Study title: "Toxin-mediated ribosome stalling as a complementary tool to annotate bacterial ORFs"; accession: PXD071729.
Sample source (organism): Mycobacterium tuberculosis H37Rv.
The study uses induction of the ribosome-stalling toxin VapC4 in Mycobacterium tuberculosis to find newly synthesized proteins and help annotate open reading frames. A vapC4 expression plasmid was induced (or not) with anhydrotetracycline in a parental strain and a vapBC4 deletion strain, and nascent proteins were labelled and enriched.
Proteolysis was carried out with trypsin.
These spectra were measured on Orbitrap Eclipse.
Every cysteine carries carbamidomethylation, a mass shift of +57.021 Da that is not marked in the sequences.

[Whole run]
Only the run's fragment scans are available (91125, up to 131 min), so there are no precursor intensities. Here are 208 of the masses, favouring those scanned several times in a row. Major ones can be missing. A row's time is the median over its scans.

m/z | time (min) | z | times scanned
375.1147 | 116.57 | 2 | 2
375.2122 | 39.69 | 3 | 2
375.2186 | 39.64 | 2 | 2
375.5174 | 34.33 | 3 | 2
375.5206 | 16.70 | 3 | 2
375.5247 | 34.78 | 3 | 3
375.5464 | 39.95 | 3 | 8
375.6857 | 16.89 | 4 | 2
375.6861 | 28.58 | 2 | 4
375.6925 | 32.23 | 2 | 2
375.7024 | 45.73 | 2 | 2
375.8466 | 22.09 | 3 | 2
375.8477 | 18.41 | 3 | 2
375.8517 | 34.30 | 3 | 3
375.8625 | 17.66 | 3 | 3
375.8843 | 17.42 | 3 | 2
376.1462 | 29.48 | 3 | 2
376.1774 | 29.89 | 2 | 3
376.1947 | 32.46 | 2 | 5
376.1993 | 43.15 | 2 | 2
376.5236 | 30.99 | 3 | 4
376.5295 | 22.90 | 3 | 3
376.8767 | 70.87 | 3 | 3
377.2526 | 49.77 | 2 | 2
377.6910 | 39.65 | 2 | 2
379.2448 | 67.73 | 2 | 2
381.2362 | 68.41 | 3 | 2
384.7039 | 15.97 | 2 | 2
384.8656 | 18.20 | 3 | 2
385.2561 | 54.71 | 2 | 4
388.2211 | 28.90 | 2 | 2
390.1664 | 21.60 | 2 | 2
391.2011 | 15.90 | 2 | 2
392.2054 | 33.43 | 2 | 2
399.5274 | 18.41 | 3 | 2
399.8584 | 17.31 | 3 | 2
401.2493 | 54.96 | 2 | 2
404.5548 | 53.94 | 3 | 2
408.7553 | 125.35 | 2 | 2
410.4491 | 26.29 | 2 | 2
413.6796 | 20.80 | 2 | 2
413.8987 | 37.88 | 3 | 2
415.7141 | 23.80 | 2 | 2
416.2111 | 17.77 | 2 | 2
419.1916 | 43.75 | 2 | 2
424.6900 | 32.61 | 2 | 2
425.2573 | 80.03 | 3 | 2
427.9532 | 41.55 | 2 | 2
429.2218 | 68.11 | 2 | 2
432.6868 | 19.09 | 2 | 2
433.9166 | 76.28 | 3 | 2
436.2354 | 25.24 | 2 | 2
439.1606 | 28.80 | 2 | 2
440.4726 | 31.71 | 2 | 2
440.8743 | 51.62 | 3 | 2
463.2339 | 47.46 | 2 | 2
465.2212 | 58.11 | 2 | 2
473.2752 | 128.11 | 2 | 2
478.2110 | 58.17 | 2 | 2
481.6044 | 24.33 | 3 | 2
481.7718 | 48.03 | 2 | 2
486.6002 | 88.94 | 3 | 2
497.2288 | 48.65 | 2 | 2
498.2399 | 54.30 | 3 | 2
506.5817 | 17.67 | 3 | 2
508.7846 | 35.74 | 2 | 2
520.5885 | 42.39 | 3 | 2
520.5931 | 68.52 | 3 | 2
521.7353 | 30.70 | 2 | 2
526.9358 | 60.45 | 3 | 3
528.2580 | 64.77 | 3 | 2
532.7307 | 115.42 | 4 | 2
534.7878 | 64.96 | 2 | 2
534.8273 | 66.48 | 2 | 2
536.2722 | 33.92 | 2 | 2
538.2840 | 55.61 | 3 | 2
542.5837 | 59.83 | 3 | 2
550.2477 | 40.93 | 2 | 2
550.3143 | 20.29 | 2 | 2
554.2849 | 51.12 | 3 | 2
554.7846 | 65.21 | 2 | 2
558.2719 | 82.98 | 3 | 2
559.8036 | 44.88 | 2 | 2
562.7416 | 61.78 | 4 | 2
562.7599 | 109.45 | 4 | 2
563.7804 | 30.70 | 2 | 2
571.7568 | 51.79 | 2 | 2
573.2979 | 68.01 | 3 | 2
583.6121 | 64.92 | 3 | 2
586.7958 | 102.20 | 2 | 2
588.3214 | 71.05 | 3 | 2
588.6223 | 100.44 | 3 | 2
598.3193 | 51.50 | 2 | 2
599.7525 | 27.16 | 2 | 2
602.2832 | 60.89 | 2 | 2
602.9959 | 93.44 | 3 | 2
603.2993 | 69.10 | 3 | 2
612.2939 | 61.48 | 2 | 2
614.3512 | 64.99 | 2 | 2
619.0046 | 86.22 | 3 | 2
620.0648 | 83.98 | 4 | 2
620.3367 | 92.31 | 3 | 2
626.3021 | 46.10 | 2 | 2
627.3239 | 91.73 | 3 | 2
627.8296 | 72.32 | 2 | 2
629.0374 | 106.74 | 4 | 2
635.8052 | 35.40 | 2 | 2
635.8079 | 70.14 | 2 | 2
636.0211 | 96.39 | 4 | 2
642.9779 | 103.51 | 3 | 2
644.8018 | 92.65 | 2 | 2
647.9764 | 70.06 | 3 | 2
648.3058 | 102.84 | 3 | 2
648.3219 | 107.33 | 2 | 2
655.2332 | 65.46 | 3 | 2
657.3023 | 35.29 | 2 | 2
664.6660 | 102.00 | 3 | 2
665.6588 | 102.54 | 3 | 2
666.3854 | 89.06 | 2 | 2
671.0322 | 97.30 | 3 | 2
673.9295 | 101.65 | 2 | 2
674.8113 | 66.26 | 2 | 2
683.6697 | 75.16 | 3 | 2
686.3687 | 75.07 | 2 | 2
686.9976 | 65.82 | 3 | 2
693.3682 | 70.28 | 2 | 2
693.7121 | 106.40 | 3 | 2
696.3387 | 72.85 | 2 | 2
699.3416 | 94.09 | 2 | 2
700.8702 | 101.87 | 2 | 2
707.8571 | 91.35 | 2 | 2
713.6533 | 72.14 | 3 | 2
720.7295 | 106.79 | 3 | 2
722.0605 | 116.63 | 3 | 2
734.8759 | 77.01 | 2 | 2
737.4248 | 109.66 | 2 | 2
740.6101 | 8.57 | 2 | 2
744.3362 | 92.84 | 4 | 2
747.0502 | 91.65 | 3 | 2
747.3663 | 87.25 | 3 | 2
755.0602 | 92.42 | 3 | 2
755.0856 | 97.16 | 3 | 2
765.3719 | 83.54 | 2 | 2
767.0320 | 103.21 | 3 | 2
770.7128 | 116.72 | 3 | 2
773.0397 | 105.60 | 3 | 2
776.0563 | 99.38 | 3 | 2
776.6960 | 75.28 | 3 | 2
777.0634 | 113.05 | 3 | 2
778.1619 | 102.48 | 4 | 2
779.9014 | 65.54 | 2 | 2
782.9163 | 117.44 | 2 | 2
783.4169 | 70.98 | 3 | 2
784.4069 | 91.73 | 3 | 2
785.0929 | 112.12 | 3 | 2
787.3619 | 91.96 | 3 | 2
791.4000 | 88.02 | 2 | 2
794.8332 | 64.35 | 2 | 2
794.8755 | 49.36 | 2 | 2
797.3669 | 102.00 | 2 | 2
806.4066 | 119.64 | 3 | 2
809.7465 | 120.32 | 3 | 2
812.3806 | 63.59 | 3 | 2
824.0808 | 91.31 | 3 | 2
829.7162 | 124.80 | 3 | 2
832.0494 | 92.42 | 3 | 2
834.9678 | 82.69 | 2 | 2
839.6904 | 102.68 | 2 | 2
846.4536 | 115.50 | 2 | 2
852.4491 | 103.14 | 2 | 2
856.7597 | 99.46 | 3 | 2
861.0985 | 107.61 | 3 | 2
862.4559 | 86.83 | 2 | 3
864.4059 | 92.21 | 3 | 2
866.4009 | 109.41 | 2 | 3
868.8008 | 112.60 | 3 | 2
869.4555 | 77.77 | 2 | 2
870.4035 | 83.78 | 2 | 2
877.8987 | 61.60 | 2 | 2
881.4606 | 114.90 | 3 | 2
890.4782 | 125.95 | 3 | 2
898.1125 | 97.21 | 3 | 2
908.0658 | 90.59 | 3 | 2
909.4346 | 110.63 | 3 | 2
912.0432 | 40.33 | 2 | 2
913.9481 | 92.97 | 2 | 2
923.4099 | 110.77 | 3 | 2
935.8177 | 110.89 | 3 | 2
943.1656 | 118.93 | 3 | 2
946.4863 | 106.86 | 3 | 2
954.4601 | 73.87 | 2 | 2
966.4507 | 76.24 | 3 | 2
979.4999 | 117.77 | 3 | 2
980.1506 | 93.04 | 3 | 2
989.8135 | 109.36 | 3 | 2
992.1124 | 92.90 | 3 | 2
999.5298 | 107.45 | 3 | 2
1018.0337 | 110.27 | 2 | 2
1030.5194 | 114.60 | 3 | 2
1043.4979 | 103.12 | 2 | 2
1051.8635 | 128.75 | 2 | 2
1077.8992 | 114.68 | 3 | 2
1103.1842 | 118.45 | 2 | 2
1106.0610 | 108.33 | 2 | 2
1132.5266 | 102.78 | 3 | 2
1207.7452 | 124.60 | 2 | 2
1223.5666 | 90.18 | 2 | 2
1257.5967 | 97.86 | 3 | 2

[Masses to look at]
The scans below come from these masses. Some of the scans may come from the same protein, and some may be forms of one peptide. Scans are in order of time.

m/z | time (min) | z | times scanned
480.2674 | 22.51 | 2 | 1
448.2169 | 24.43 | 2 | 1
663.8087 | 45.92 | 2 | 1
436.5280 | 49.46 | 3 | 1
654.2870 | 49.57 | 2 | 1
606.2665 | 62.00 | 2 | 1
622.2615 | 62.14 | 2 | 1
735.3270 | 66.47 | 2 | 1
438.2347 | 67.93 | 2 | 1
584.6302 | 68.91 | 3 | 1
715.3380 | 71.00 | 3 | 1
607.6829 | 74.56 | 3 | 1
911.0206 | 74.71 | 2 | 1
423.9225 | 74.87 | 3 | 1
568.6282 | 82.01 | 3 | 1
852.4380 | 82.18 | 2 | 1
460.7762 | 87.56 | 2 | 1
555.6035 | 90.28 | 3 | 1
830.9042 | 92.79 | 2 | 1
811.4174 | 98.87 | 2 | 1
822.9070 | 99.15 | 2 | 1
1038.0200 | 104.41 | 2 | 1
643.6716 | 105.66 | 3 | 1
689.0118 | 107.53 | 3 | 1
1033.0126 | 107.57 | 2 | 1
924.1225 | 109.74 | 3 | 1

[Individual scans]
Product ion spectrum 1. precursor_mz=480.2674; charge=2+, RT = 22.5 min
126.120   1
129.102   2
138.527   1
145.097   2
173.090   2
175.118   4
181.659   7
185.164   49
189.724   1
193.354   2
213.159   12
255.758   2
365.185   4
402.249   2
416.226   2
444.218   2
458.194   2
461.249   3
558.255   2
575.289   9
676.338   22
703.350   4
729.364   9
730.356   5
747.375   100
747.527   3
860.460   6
Peak labels: 175.118 y1, 185.164 a2, 213.159 b2, 365.185 y7-H2O++, 444.218 y4-NH3, 461.249 y4, 558.255 y5-NH3, 575.289 y5, 676.338 y6, 729.364 y7-H2O, 730.356 y7-NH3, 747.375 y7, 860.460 y8
Candidate: VIATNNTAR 99%

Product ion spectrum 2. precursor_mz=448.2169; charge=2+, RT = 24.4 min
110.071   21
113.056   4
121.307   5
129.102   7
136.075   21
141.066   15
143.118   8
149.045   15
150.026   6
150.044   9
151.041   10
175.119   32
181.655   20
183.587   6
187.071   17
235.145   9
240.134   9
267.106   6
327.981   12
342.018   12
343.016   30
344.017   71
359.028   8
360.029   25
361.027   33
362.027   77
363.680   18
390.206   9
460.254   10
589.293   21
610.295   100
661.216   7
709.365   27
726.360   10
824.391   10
Peak labels: 136.075 Imm-Y, 175.119 y1, 187.071 b2, 390.206 y3, 610.295 y5, 709.365 y6, 824.391 y7
Candidate: ADVYGNTR 99%

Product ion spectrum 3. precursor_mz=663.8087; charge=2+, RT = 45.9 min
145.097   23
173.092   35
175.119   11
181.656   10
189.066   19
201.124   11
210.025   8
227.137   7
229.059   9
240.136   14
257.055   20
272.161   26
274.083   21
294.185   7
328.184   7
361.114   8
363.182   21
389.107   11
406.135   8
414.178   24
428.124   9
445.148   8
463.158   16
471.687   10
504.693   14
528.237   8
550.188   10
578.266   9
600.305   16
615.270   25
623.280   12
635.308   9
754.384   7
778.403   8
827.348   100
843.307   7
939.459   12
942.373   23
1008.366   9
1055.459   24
Peak labels: 145.097 a2, 173.092 b2, 175.119 y1, 272.161 b3, 328.184 int. VLD, 363.182 y3, 414.178 y7++, 471.687 y8++, 528.237 y9++, 615.270 y5, 827.348 y7, 942.373 y8, 1055.459 y9
Candidate: TAVLDPDHDGMR 99%

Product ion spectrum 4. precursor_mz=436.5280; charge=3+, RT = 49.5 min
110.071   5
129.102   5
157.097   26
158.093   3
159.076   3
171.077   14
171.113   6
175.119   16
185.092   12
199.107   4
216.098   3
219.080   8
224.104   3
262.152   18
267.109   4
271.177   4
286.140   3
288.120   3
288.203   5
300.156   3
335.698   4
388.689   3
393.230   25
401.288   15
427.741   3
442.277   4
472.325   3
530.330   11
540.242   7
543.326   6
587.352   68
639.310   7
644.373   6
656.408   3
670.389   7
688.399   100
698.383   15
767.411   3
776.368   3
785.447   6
Peak labels: 110.071 Imm-H, 158.093 y1-NH3, 175.119 y1, 219.080 a2, 262.152 y2, 388.689 y6++, 540.242 y4, 639.310 y5, 776.368 y6
Candidate: DMGVEHVYDSR 99%
Apparently also in the isolation window: SPTGELLR (2+), giving 185.092 b2, 286.140 b3, 288.203 y2, 401.288 y3, 530.330 y4, 587.352 y5, 688.399 y6

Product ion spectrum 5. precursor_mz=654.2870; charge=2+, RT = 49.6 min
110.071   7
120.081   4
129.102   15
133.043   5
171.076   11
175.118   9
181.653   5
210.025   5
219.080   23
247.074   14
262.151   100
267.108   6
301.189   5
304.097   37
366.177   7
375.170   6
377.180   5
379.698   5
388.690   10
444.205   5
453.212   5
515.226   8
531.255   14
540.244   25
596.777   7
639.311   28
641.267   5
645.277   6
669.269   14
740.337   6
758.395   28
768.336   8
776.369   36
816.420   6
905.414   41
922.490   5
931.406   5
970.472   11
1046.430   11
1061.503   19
The same neutral mass as scan 4, in a different charge state and at about the same time. The peaks in common include scan 4's y1, y2, y4, y5, y6 and y6++.
Peak labels: 110.071 Imm-H, 175.118 y1, 219.080 a2, 247.074 b2, 262.151 y2, 267.108 int. EH, 304.097 b3, 366.177 int. VEH, 377.180 y3, 388.690 y6++, 444.205 y7-H2O++, 453.212 y7++, 515.226 int. HVYD, 531.255 y9++, 540.244 y4, 596.777 y10++, 639.311 y5, 669.269 b6, 740.337 a7, 768.336 b7, 776.369 y6, 905.414 y7, 931.406 b8, 1046.430 b9, 1061.503 y9
Candidate: DMGVEHVYDSR 99%

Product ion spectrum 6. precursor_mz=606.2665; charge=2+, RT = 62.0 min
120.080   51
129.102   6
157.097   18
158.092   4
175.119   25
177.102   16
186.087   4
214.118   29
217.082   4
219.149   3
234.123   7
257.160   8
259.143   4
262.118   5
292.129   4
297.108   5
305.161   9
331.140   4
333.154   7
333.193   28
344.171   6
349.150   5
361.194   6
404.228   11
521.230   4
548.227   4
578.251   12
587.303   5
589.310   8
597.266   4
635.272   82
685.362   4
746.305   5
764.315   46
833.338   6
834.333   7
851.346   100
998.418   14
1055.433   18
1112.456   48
Peak labels: 120.080 Imm-F, 129.102 a2, 157.097 b2, 158.092 y1-NH3, 175.119 y1, 214.118 b3, 217.082 int. SE, 262.118 int. GGF, 292.129 int. GFS, 344.171 y2-NH3, 349.150 int. GGFS, 521.230 y3, 548.227 y10-NH3++, 578.251 y4, 597.266 prec-H2O++, 635.272 y5, 746.305 y6-H2O, 764.315 y6, 833.338 b9-H2O, 851.346 b9, 998.418 y8, 1055.433 y9, 1112.456 y10
Candidate: VGGFSEGGCWR 99%

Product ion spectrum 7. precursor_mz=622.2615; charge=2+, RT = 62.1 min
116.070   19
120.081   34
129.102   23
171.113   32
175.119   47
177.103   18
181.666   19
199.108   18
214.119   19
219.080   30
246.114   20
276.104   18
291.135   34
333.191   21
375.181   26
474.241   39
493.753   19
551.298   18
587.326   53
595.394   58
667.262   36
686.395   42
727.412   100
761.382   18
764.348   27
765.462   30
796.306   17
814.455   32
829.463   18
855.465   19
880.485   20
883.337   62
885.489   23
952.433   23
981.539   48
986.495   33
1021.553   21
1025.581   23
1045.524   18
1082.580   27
Relative to scan 6, this peptide measures about 31.99 Da heavier. The peaks in common include that scan's b3 and y1. Moved by the same mass: scan 6's y5 to 667.262, y6 to 796.306.
Peak labels: 120.081 Imm-F, 129.102 a2, 175.119 y1, 214.119 b3, 375.181 y2-H2O, 667.262 y5, 796.306 y6, 883.337 y7
Candidate: VGGFSEGGCW[Dioxidation]R 85%

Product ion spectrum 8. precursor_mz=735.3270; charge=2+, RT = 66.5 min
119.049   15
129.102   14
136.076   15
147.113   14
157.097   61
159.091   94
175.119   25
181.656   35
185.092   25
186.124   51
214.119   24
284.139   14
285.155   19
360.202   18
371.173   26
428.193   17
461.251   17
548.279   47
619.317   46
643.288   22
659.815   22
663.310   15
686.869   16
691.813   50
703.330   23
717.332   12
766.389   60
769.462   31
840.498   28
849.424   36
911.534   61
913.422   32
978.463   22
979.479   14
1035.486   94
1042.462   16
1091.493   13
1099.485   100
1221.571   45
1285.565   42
Peak labels: 157.097 a2, 159.091 Imm-W, 175.119 y1, 185.092 b2, 284.139 int. PW, 360.202 y3, 371.173 b3, 428.193 b4, 461.251 y4, 548.279 y5, 619.317 y6, 643.288 y11++, 659.815 y12-CH4SO++, 691.813 y12++, 703.330 prec-CH4SO++, 766.389 y7, 849.424 y8-CH4SO, 913.422 y8, 978.463 y9-CH4SO, 1035.486 y10-CH4SO, 1042.462 y9, 1099.485 y10, 1221.571 y11-CH4SO, 1285.565 y11
Candidate: SPWGEM[Oxidation]FASTGQR 99%

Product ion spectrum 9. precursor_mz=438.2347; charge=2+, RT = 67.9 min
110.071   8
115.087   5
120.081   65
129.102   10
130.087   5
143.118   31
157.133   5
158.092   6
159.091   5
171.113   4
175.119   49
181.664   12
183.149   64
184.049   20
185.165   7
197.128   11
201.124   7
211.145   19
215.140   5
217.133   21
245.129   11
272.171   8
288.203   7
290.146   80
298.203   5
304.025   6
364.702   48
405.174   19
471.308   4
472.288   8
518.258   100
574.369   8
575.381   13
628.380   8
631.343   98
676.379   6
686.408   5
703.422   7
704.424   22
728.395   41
Peak labels: 120.081 Imm-F, 158.092 y1-NH3, 175.119 y1, 183.149 int. PI-CO, 211.145 int. PI, 217.133 a2, 245.129 b2, 290.146 y2, 364.702 y6++, 405.174 y3, 518.258 y4, 631.343 y5, 728.395 y6
Candidate: FPIIDDR 99%

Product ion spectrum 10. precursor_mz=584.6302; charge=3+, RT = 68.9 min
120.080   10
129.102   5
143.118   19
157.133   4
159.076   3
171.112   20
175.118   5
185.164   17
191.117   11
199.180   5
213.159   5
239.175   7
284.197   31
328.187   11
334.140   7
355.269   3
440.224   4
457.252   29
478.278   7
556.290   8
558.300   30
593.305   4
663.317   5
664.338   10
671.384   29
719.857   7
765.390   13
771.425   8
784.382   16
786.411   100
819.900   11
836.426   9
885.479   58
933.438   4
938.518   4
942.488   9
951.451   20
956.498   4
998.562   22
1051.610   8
Peak labels: 157.133 a2, 175.118 y1, 663.317 y11++, 719.857 y12++, 784.382 y13++, 819.900 y14++
Candidate: LAELTGDRDIVAYCR 90%
Apparently also in the isolation window: AVLVDITPQGR (2+), giving 171.112 b2, 284.197 b3, 457.252 y4, 558.300 y5, 671.384 y6, 786.411 y7, 885.479 y8, 998.562 y9

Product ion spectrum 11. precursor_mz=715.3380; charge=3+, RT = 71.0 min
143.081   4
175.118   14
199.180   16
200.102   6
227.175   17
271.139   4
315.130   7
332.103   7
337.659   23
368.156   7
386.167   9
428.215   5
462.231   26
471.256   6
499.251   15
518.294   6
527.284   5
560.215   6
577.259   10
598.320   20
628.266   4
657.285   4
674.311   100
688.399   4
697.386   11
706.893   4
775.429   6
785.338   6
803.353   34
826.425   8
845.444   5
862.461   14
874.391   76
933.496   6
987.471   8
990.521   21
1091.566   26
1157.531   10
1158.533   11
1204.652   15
Peak labels: 143.081 b2, 175.118 y1, 200.102 b3, 271.139 b4, 315.130 int. AGAD, 332.103 int. CGN, 337.659 y6++, 368.156 b5-H2O, 386.167 b5, 428.215 int. NIAE, 462.231 y4, 471.256 a6, 499.251 b6, 577.259 y5, 598.320 b7, 657.285 y6-NH3, 674.311 y6, 697.386 b8, 785.338 y7-H2O, 803.353 y7, 826.425 b9, 874.391 y8, 987.471 y9, 1157.531 b12, 1158.533 y11
Candidate: AAGADIVVECGNIAEPDTADR 99%

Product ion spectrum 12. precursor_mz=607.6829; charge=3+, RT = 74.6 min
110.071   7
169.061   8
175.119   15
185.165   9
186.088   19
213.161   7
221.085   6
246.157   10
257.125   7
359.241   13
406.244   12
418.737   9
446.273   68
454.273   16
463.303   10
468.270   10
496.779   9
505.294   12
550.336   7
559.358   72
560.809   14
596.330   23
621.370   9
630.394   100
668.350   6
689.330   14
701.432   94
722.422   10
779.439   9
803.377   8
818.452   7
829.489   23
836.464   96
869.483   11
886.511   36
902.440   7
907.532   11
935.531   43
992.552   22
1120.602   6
Peak labels: 110.071 Imm-H, 175.119 y1, 185.165 a2, 186.088 int. GQ, 213.161 b2, 246.157 y2, 257.125 int. GQA, 359.241 y3, 406.244 y8-H2O++, 418.737 b9++, 446.273 y4, 463.303 b4, 468.270 b10++, 496.779 b11++, 550.336 b5, 559.358 y5, 560.809 b12++, 596.330 b13++, 621.370 b6, 630.394 y6, 701.432 y7, 722.422 b7, 779.439 b8, 818.452 b9-H2O, 829.489 y8, 836.464 b9, 869.483 y9-NH3, 886.511 y9, 907.532 a10, 935.531 b10, 992.552 b11, 1120.602 b12
Candidate: VLIHSATGGVGQAAISIAR 99%

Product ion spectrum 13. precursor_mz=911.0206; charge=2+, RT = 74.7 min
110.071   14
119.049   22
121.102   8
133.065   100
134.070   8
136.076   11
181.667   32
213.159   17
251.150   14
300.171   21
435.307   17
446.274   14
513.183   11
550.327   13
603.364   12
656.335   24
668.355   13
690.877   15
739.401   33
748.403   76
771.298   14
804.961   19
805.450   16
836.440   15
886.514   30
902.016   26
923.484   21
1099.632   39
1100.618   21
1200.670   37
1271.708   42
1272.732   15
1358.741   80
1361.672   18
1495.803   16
The same neutral mass as scan 12, in a different charge state and at about the same time. Shared peaks include scan 12's b2, b5, y4 and y9.
Peak labels: 110.071 Imm-H, 213.159 b2, 251.150 int. IH, 446.274 y4, 550.327 b5, 603.364 b6-H2O, 739.401 y16-H2O++, 748.403 y16++, 886.514 y9, 902.016 prec-H2O++, 1099.632 y12, 1200.670 y13, 1271.708 y14, 1358.741 y15, 1495.803 y16
Candidate: VLIHSATGGVGQAAISIAR 90%

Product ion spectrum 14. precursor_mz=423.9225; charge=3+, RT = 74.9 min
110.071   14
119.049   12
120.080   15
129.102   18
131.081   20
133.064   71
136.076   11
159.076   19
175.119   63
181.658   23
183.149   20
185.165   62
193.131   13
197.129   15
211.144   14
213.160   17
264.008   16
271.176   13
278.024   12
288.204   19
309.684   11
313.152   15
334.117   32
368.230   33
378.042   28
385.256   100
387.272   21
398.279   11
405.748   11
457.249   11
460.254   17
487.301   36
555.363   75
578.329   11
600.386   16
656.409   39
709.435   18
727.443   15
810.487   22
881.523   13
Peak labels: 131.081 int. SA-CO, 159.076 int. SA, 175.119 y1, 183.149 int. LP-CO, 185.165 a2, 193.131 y3++, 211.144 int. LP, 213.160 b2, 271.176 y2-NH3, 288.204 y2, 368.230 y3-NH3, 385.256 y3, 405.748 y8-H2O++, 555.363 y5, 656.409 y6, 709.435 y7-H2O, 727.443 y7, 810.487 y8-H2O, 881.523 y9-H2O
Candidate: LVSAATATGLPLR 99%

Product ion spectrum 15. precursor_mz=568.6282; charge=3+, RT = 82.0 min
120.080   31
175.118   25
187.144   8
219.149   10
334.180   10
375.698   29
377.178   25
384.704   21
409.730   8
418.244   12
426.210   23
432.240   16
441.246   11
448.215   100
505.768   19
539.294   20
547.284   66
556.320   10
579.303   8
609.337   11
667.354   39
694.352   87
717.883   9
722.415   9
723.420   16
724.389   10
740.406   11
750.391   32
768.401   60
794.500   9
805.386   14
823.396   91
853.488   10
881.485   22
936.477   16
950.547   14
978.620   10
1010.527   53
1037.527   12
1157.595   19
Peak labels: 120.080 Imm-F, 175.118 y1, 334.180 b6++, 375.698 b7-H2O++, 377.178 y3, 384.704 b7++, 426.210 b4, 432.240 b8-H2O++, 441.246 b8++, 448.215 y4, 505.768 b9++, 539.294 b5, 547.284 y5, 579.303 b10++, 667.354 b6, 694.352 y6, 740.406 a7, 750.391 b7-H2O, 768.401 b7, 805.386 y7-H2O, 823.396 y7, 853.488 a8, 881.485 b8, 936.477 y8, 1010.527 b9, 1037.527 y9, 1157.595 b10
Candidate: RPGDLQTLEFVASDR 99%

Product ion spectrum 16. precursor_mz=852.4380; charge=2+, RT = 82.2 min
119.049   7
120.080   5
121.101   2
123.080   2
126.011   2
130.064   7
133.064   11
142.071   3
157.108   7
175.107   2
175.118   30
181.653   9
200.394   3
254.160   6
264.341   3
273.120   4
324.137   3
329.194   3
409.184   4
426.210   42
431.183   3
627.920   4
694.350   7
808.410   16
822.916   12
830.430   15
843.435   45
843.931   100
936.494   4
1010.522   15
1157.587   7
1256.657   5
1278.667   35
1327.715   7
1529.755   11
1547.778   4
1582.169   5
Same neutral mass as scan 15, at another charge and at about the same time. Recurring here: scan 15's b4, b9, b10, y1 and y6.
Peak labels: 120.080 Imm-F, 157.108 y1-H2O, 175.118 y1, 254.160 b2, 273.120 y2-NH3, 409.184 b4-NH3, 426.210 b4, 431.183 y4-NH3, 694.350 y6, 843.435 prec-H2O++, 843.931 prec-NH3++, 1010.522 b9, 1157.587 b10, 1256.657 b11, 1278.667 y11, 1327.715 b12, 1529.755 b14, 1547.778 y14
Candidate: RPGDLQTLEFVASDR 99%

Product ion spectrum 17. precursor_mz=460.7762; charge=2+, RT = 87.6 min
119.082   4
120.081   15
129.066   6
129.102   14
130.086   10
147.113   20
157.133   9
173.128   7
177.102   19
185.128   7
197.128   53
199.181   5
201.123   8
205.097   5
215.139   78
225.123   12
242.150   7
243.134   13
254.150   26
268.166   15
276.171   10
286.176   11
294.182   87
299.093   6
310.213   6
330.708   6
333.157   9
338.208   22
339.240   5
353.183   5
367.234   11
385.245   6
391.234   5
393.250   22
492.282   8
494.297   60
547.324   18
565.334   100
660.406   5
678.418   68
Peak labels: 120.081 Imm-F, 129.102 y1-H2O, 130.086 y1-NH3, 147.113 y1, 157.133 int. LA-CO, 173.128 int. TV-CO, 185.128 int. LA, 201.123 int. TV, 215.139 a2, 225.123 b2-H2O, 243.134 b2, 268.166 int. LAT-H2O, 276.171 y2-H2O, 286.176 int. LAT, 294.182 y2, 330.708 y6-H2O++, 338.208 b3-H2O, 385.245 int. LATV, 393.250 y3, 494.297 y4, 547.324 y5-H2O, 565.334 y5, 660.406 y6-H2O, 678.418 y6
Candidate: ELLATVFK 99%

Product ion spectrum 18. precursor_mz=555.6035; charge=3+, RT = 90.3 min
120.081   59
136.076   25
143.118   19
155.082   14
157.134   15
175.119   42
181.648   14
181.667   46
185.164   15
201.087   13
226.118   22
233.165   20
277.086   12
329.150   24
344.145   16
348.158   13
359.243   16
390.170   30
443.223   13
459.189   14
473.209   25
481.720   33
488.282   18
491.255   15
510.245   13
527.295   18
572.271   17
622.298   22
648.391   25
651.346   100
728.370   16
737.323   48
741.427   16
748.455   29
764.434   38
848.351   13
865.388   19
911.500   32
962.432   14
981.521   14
Peak labels: 175.119 y1, 277.086 b2, 390.170 b3, 473.209 y8-NH3++, 481.720 y8++, 572.271 b5-H2O, 622.298 y5, 737.323 y6, 848.351 y7-NH3, 865.388 y7, 962.432 y8
Candidate: M[Oxidation]ELLSLPQDEW[Trp->Kynurenin]AGR 85%

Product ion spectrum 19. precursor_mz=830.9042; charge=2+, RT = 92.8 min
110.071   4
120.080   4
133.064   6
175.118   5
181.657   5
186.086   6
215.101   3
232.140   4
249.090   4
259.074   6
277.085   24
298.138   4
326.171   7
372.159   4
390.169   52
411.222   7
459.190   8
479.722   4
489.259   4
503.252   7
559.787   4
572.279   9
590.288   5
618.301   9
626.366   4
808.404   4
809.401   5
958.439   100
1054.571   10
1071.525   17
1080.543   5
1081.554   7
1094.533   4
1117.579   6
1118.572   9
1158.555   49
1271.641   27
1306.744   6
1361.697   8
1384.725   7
Relative to scan 18, this peptide measures about 3.99 Da lighter. The peaks in common include that scan's b2, b3 and y1. Moved by the same mass, divided by the ion's charge: scan 18's y5 to 618.301, y8 to 958.439, y8++ to 479.722.
Peak labels: 175.118 y1, 232.140 y2, 249.090 a2, 259.074 b2-H2O, 277.085 b2, 326.171 b3-CH4SO, 372.159 b3-H2O, 390.169 b3, 479.722 y8++, 489.259 y4, 503.252 b4, 572.279 b5-H2O, 590.288 b5, 618.301 y5, 958.439 y8, 1071.525 y9, 1158.555 y10, 1271.641 y11, 1384.725 y12
Candidate: M[Oxidation]ELLSLPQDEWAGR 99%

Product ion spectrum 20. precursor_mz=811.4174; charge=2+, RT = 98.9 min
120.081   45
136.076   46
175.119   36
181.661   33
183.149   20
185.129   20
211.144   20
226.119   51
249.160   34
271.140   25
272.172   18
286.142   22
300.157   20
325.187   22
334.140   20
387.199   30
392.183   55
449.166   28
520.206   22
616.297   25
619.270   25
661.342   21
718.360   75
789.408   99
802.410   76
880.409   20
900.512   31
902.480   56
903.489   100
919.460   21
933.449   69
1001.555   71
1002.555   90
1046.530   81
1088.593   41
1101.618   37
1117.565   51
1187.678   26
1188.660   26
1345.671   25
Peak labels: 136.076 Imm-Y, 175.119 y1, 249.160 a2, 300.157 int. DLA, 387.199 y3, 392.183 b3, 616.297 y5, 802.410 y7, 933.449 y8, 1046.530 y9, 1117.565 y10, 1345.671 y12
Candidate: YLDLALMSVTQPDR 99%

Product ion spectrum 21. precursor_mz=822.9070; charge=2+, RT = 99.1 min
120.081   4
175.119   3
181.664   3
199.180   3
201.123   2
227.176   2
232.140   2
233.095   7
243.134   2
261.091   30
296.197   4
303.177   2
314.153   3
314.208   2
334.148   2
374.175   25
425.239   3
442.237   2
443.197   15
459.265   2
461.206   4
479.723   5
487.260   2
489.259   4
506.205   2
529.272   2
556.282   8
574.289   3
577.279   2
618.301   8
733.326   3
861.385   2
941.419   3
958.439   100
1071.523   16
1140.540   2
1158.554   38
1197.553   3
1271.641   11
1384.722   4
Compared with scan 19, the neutral mass is about 15.99 Da lighter. The peaks in common include that scan's y4, y5, y8, y8++, y9, y10, y11 and y12. Moved by the same mass: that scan's b2 to 261.091, b3 to 374.175, b4 to 487.260, b5 to 574.289.
Peak labels: 175.119 y1, 199.180 int. LL-CO, 201.123 int. LS, 227.176 int. LL, 232.140 y2, 233.095 a2, 243.134 int. EL, 261.091 b2, 296.197 int. LLS-H2O, 303.177 y3, 314.208 int. LLS, 374.175 b3, 459.265 a4, 479.723 y8++, 487.260 b4, 489.259 y4, 556.282 b5-H2O, 574.289 b5, 618.301 y5, 733.326 y6, 861.385 y7, 941.419 y8-NH3, 958.439 y8, 1071.523 y9, 1140.540 y10-H2O, 1158.554 y10, 1271.641 y11, 1384.722 y12
Candidate: MELLSLPQDEWAGR 99%

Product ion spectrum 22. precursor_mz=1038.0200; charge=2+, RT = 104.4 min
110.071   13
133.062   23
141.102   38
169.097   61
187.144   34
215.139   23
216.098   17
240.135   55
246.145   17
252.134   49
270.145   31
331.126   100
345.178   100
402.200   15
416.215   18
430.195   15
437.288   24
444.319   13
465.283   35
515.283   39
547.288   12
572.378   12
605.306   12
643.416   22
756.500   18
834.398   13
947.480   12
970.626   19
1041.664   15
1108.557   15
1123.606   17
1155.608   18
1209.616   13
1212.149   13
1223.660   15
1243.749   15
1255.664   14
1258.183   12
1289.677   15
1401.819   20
Peak labels: 345.178 y4, 416.215 y5, 547.288 b5, 947.480 b9
Candidate: ALAQYLADTLAEEQAAAPAAS 60%
Apparently also in the isolation window: TNDVAGDGTTTATILAQALIK (2+), giving 216.098 b2, 331.126 b3, 430.195 b4, 444.319 y4, 572.378 y5, 643.416 y6, 756.500 y7, 970.626 y9, 1041.664 y10

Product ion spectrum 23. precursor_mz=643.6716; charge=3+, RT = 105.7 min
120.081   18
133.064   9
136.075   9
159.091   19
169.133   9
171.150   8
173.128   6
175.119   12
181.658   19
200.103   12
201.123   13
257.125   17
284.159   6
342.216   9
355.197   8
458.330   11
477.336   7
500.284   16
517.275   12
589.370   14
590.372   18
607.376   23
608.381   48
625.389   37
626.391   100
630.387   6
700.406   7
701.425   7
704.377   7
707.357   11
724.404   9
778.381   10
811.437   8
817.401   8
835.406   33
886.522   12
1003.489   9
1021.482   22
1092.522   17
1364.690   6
Peak labels: 159.091 Imm-W, 175.119 y1, 200.103 b2, 257.125 b3, 284.159 int. PVS, 355.197 int. PVSA, 517.275 y5, 724.404 b8, 778.381 y7, 817.401 y8-H2O, 835.406 y8, 1021.482 y9, 1092.522 y10
Candidate: AQGLPVSAIAWGAW[Trp->Kynurenin]GEVGR 90%

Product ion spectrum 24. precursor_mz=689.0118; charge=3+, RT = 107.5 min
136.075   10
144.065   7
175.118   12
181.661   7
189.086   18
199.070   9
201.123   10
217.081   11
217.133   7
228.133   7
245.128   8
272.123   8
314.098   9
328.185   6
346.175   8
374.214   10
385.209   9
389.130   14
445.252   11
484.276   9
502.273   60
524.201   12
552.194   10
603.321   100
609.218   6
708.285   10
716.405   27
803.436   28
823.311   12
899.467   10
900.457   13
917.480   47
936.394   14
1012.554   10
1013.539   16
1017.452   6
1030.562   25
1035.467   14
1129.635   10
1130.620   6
Peak labels: 136.075 Imm-Y, 175.118 y1, 189.086 a2, 199.070 b2-H2O, 201.123 int. SL, 217.081 b2, 228.133 int. LN, 272.123 int. GVD, 314.098 b3-H2O, 328.185 int. VDI, 374.214 y3, 385.209 int. GVDI, 389.130 b4, 445.252 y4, 502.273 y5, 524.201 a5, 552.194 b5, 603.321 y6, 609.218 b6, 708.285 b7, 716.405 y7, 803.436 y8, 823.311 b8, 899.467 y9-H2O, 900.457 y9-NH3, 917.480 y9, 936.394 b9, 1012.554 y10-H2O, 1013.539 y10-NH3, 1017.452 b10-H2O, 1030.562 y10, 1035.467 b10, 1129.635 y11
Candidate: DTDGYGVDIVLNSLTGAAQR 99%

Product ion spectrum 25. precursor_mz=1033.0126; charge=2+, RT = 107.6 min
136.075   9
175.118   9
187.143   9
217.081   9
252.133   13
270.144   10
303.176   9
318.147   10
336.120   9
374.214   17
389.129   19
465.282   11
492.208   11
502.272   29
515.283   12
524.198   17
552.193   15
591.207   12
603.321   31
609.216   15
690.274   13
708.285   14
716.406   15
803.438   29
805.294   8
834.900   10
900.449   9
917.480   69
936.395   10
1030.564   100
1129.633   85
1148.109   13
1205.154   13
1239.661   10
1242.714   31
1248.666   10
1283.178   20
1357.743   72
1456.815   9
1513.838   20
Same neutral mass as scan 24, at another charge and at about the same time. The peaks in common include that scan's y3, y5, y6, y7, y8, y9, y10 and y11.
Peak labels: 136.075 Imm-Y, 175.118 y1, 217.081 b2, 303.176 y2, 336.120 int. DGY, 374.214 y3, 389.129 b4, 502.272 y5, 524.198 a5, 552.193 b5, 591.207 b6-H2O, 603.321 y6, 609.216 b6, 690.274 b7-H2O, 708.285 b7, 716.406 y7, 803.438 y8, 805.294 b8-H2O, 900.449 y9-NH3, 917.480 y9, 936.395 b9, 1030.564 y10, 1129.633 y11, 1242.714 y12, 1357.743 y13, 1456.815 y14, 1513.838 y15
Candidate: DTDGYGVDIVLNSLTGAAQR 99%

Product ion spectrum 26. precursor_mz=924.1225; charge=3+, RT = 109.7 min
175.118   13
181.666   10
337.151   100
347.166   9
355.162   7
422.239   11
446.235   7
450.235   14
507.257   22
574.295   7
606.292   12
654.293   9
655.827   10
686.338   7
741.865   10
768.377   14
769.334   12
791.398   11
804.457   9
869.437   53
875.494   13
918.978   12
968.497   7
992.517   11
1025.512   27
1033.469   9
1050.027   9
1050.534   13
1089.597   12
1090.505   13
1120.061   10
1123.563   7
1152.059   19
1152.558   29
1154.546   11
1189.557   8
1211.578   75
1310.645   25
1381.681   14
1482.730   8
Peak labels: 175.118 y1, 337.151 b3-H2O, 347.166 y3, 355.162 b3, 446.235 y4, 450.235 b4-H2O, 507.257 b5-H2O, 574.295 y5, 606.292 y12++, 654.293 b6-H2O, 655.827 y13++, 741.865 y15++, 768.377 y7, 791.398 y16++, 918.978 y19++, 968.497 y9, 992.517 y20++, 1025.512 y10, 1033.469 b9, 1050.027 y21++, 1050.534 y21++ 13C, 1120.061 y23-CH4SO++, 1152.059 y23++, 1152.558 y23++ 13C, 1154.546 y11, 1189.557 b11, 1211.578 y12, 1310.645 y13, 1381.681 y14, 1482.730 y15
Candidate: EPQLGM[Oxidation]DFVGVVTAVGEGVTGHQVGDR 99%

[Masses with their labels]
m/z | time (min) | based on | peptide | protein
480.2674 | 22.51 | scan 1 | VIATNNTAR | mas
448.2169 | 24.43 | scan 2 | ADVYGNTR | mas
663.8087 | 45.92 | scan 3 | TAVLDPDHDGMR | mas
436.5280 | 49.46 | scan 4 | DMGVEHVYDSR | mas
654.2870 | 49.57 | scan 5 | DMGVEHVYDSR | mas
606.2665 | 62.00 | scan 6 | VGGFSEGGCWR | mas
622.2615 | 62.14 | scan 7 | VGGFSEGGCW[Dioxidation]R | mas
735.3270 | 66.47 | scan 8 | SPWGEM[Oxidation]FASTGQR | mas
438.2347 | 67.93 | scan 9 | FPIIDDR | mas
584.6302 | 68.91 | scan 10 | LAELTGDRDIVAYCR | Rv0324
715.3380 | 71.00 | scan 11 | AAGADIVVECGNIAEPDTADR | mas
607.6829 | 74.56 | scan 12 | VLIHSATGGVGQAAISIAR | mas
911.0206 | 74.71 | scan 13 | VLIHSATGGVGQAAISIAR | mas
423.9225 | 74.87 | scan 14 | LVSAATATGLPLR | mas
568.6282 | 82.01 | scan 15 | RPGDLQTLEFVASDR | mas
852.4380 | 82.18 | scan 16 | RPGDLQTLEFVASDR | mas
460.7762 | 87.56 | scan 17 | ELLATVFK | mas
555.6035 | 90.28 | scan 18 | M[Oxidation]ELLSLPQDEW[Trp->Kynurenin]AGR | mas
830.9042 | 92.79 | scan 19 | M[Oxidation]ELLSLPQDEWAGR | mas
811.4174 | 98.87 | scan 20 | YLDLALMSVTQPDR | mas
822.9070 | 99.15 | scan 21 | MELLSLPQDEWAGR | mas
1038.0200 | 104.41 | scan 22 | ALAQYLADTLAEEQAAAPAAS (uncertain) | mas, if the peptide is right
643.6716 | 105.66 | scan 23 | AQGLPVSAIAWGAW[Trp->Kynurenin]GEVGR | mas
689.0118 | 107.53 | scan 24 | DTDGYGVDIVLNSLTGAAQR | mas
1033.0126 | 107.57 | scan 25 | DTDGYGVDIVLNSLTGAAQR | mas
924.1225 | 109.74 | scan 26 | EPQLGM[Oxidation]DFVGVVTAVGEGVTGHQVGDR | mas

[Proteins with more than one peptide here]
- Scans 1, 2, 3, 4, 5, 6, 7, 8, 9, 11, 12, 13, 14, 15, 16, 17, 18, 19, 20, 21, 23, 24, 25 and 26: 17 peptides of Probable multifunctional mycocerosic acid synthase membrane-associated Mas (mas, I6Y231). These scans cover residues 1411-1422, 1427-1441, 1470-1514, 1562-1580, 1601-1611, 1622-1641, 1659-1666, 1680-1693, 1696-1703, 1813-1846, 1928-1946, 1996-2008, 2017-2030 and 2082-2090 of its 2111 residues. Scan 22 may belong here too.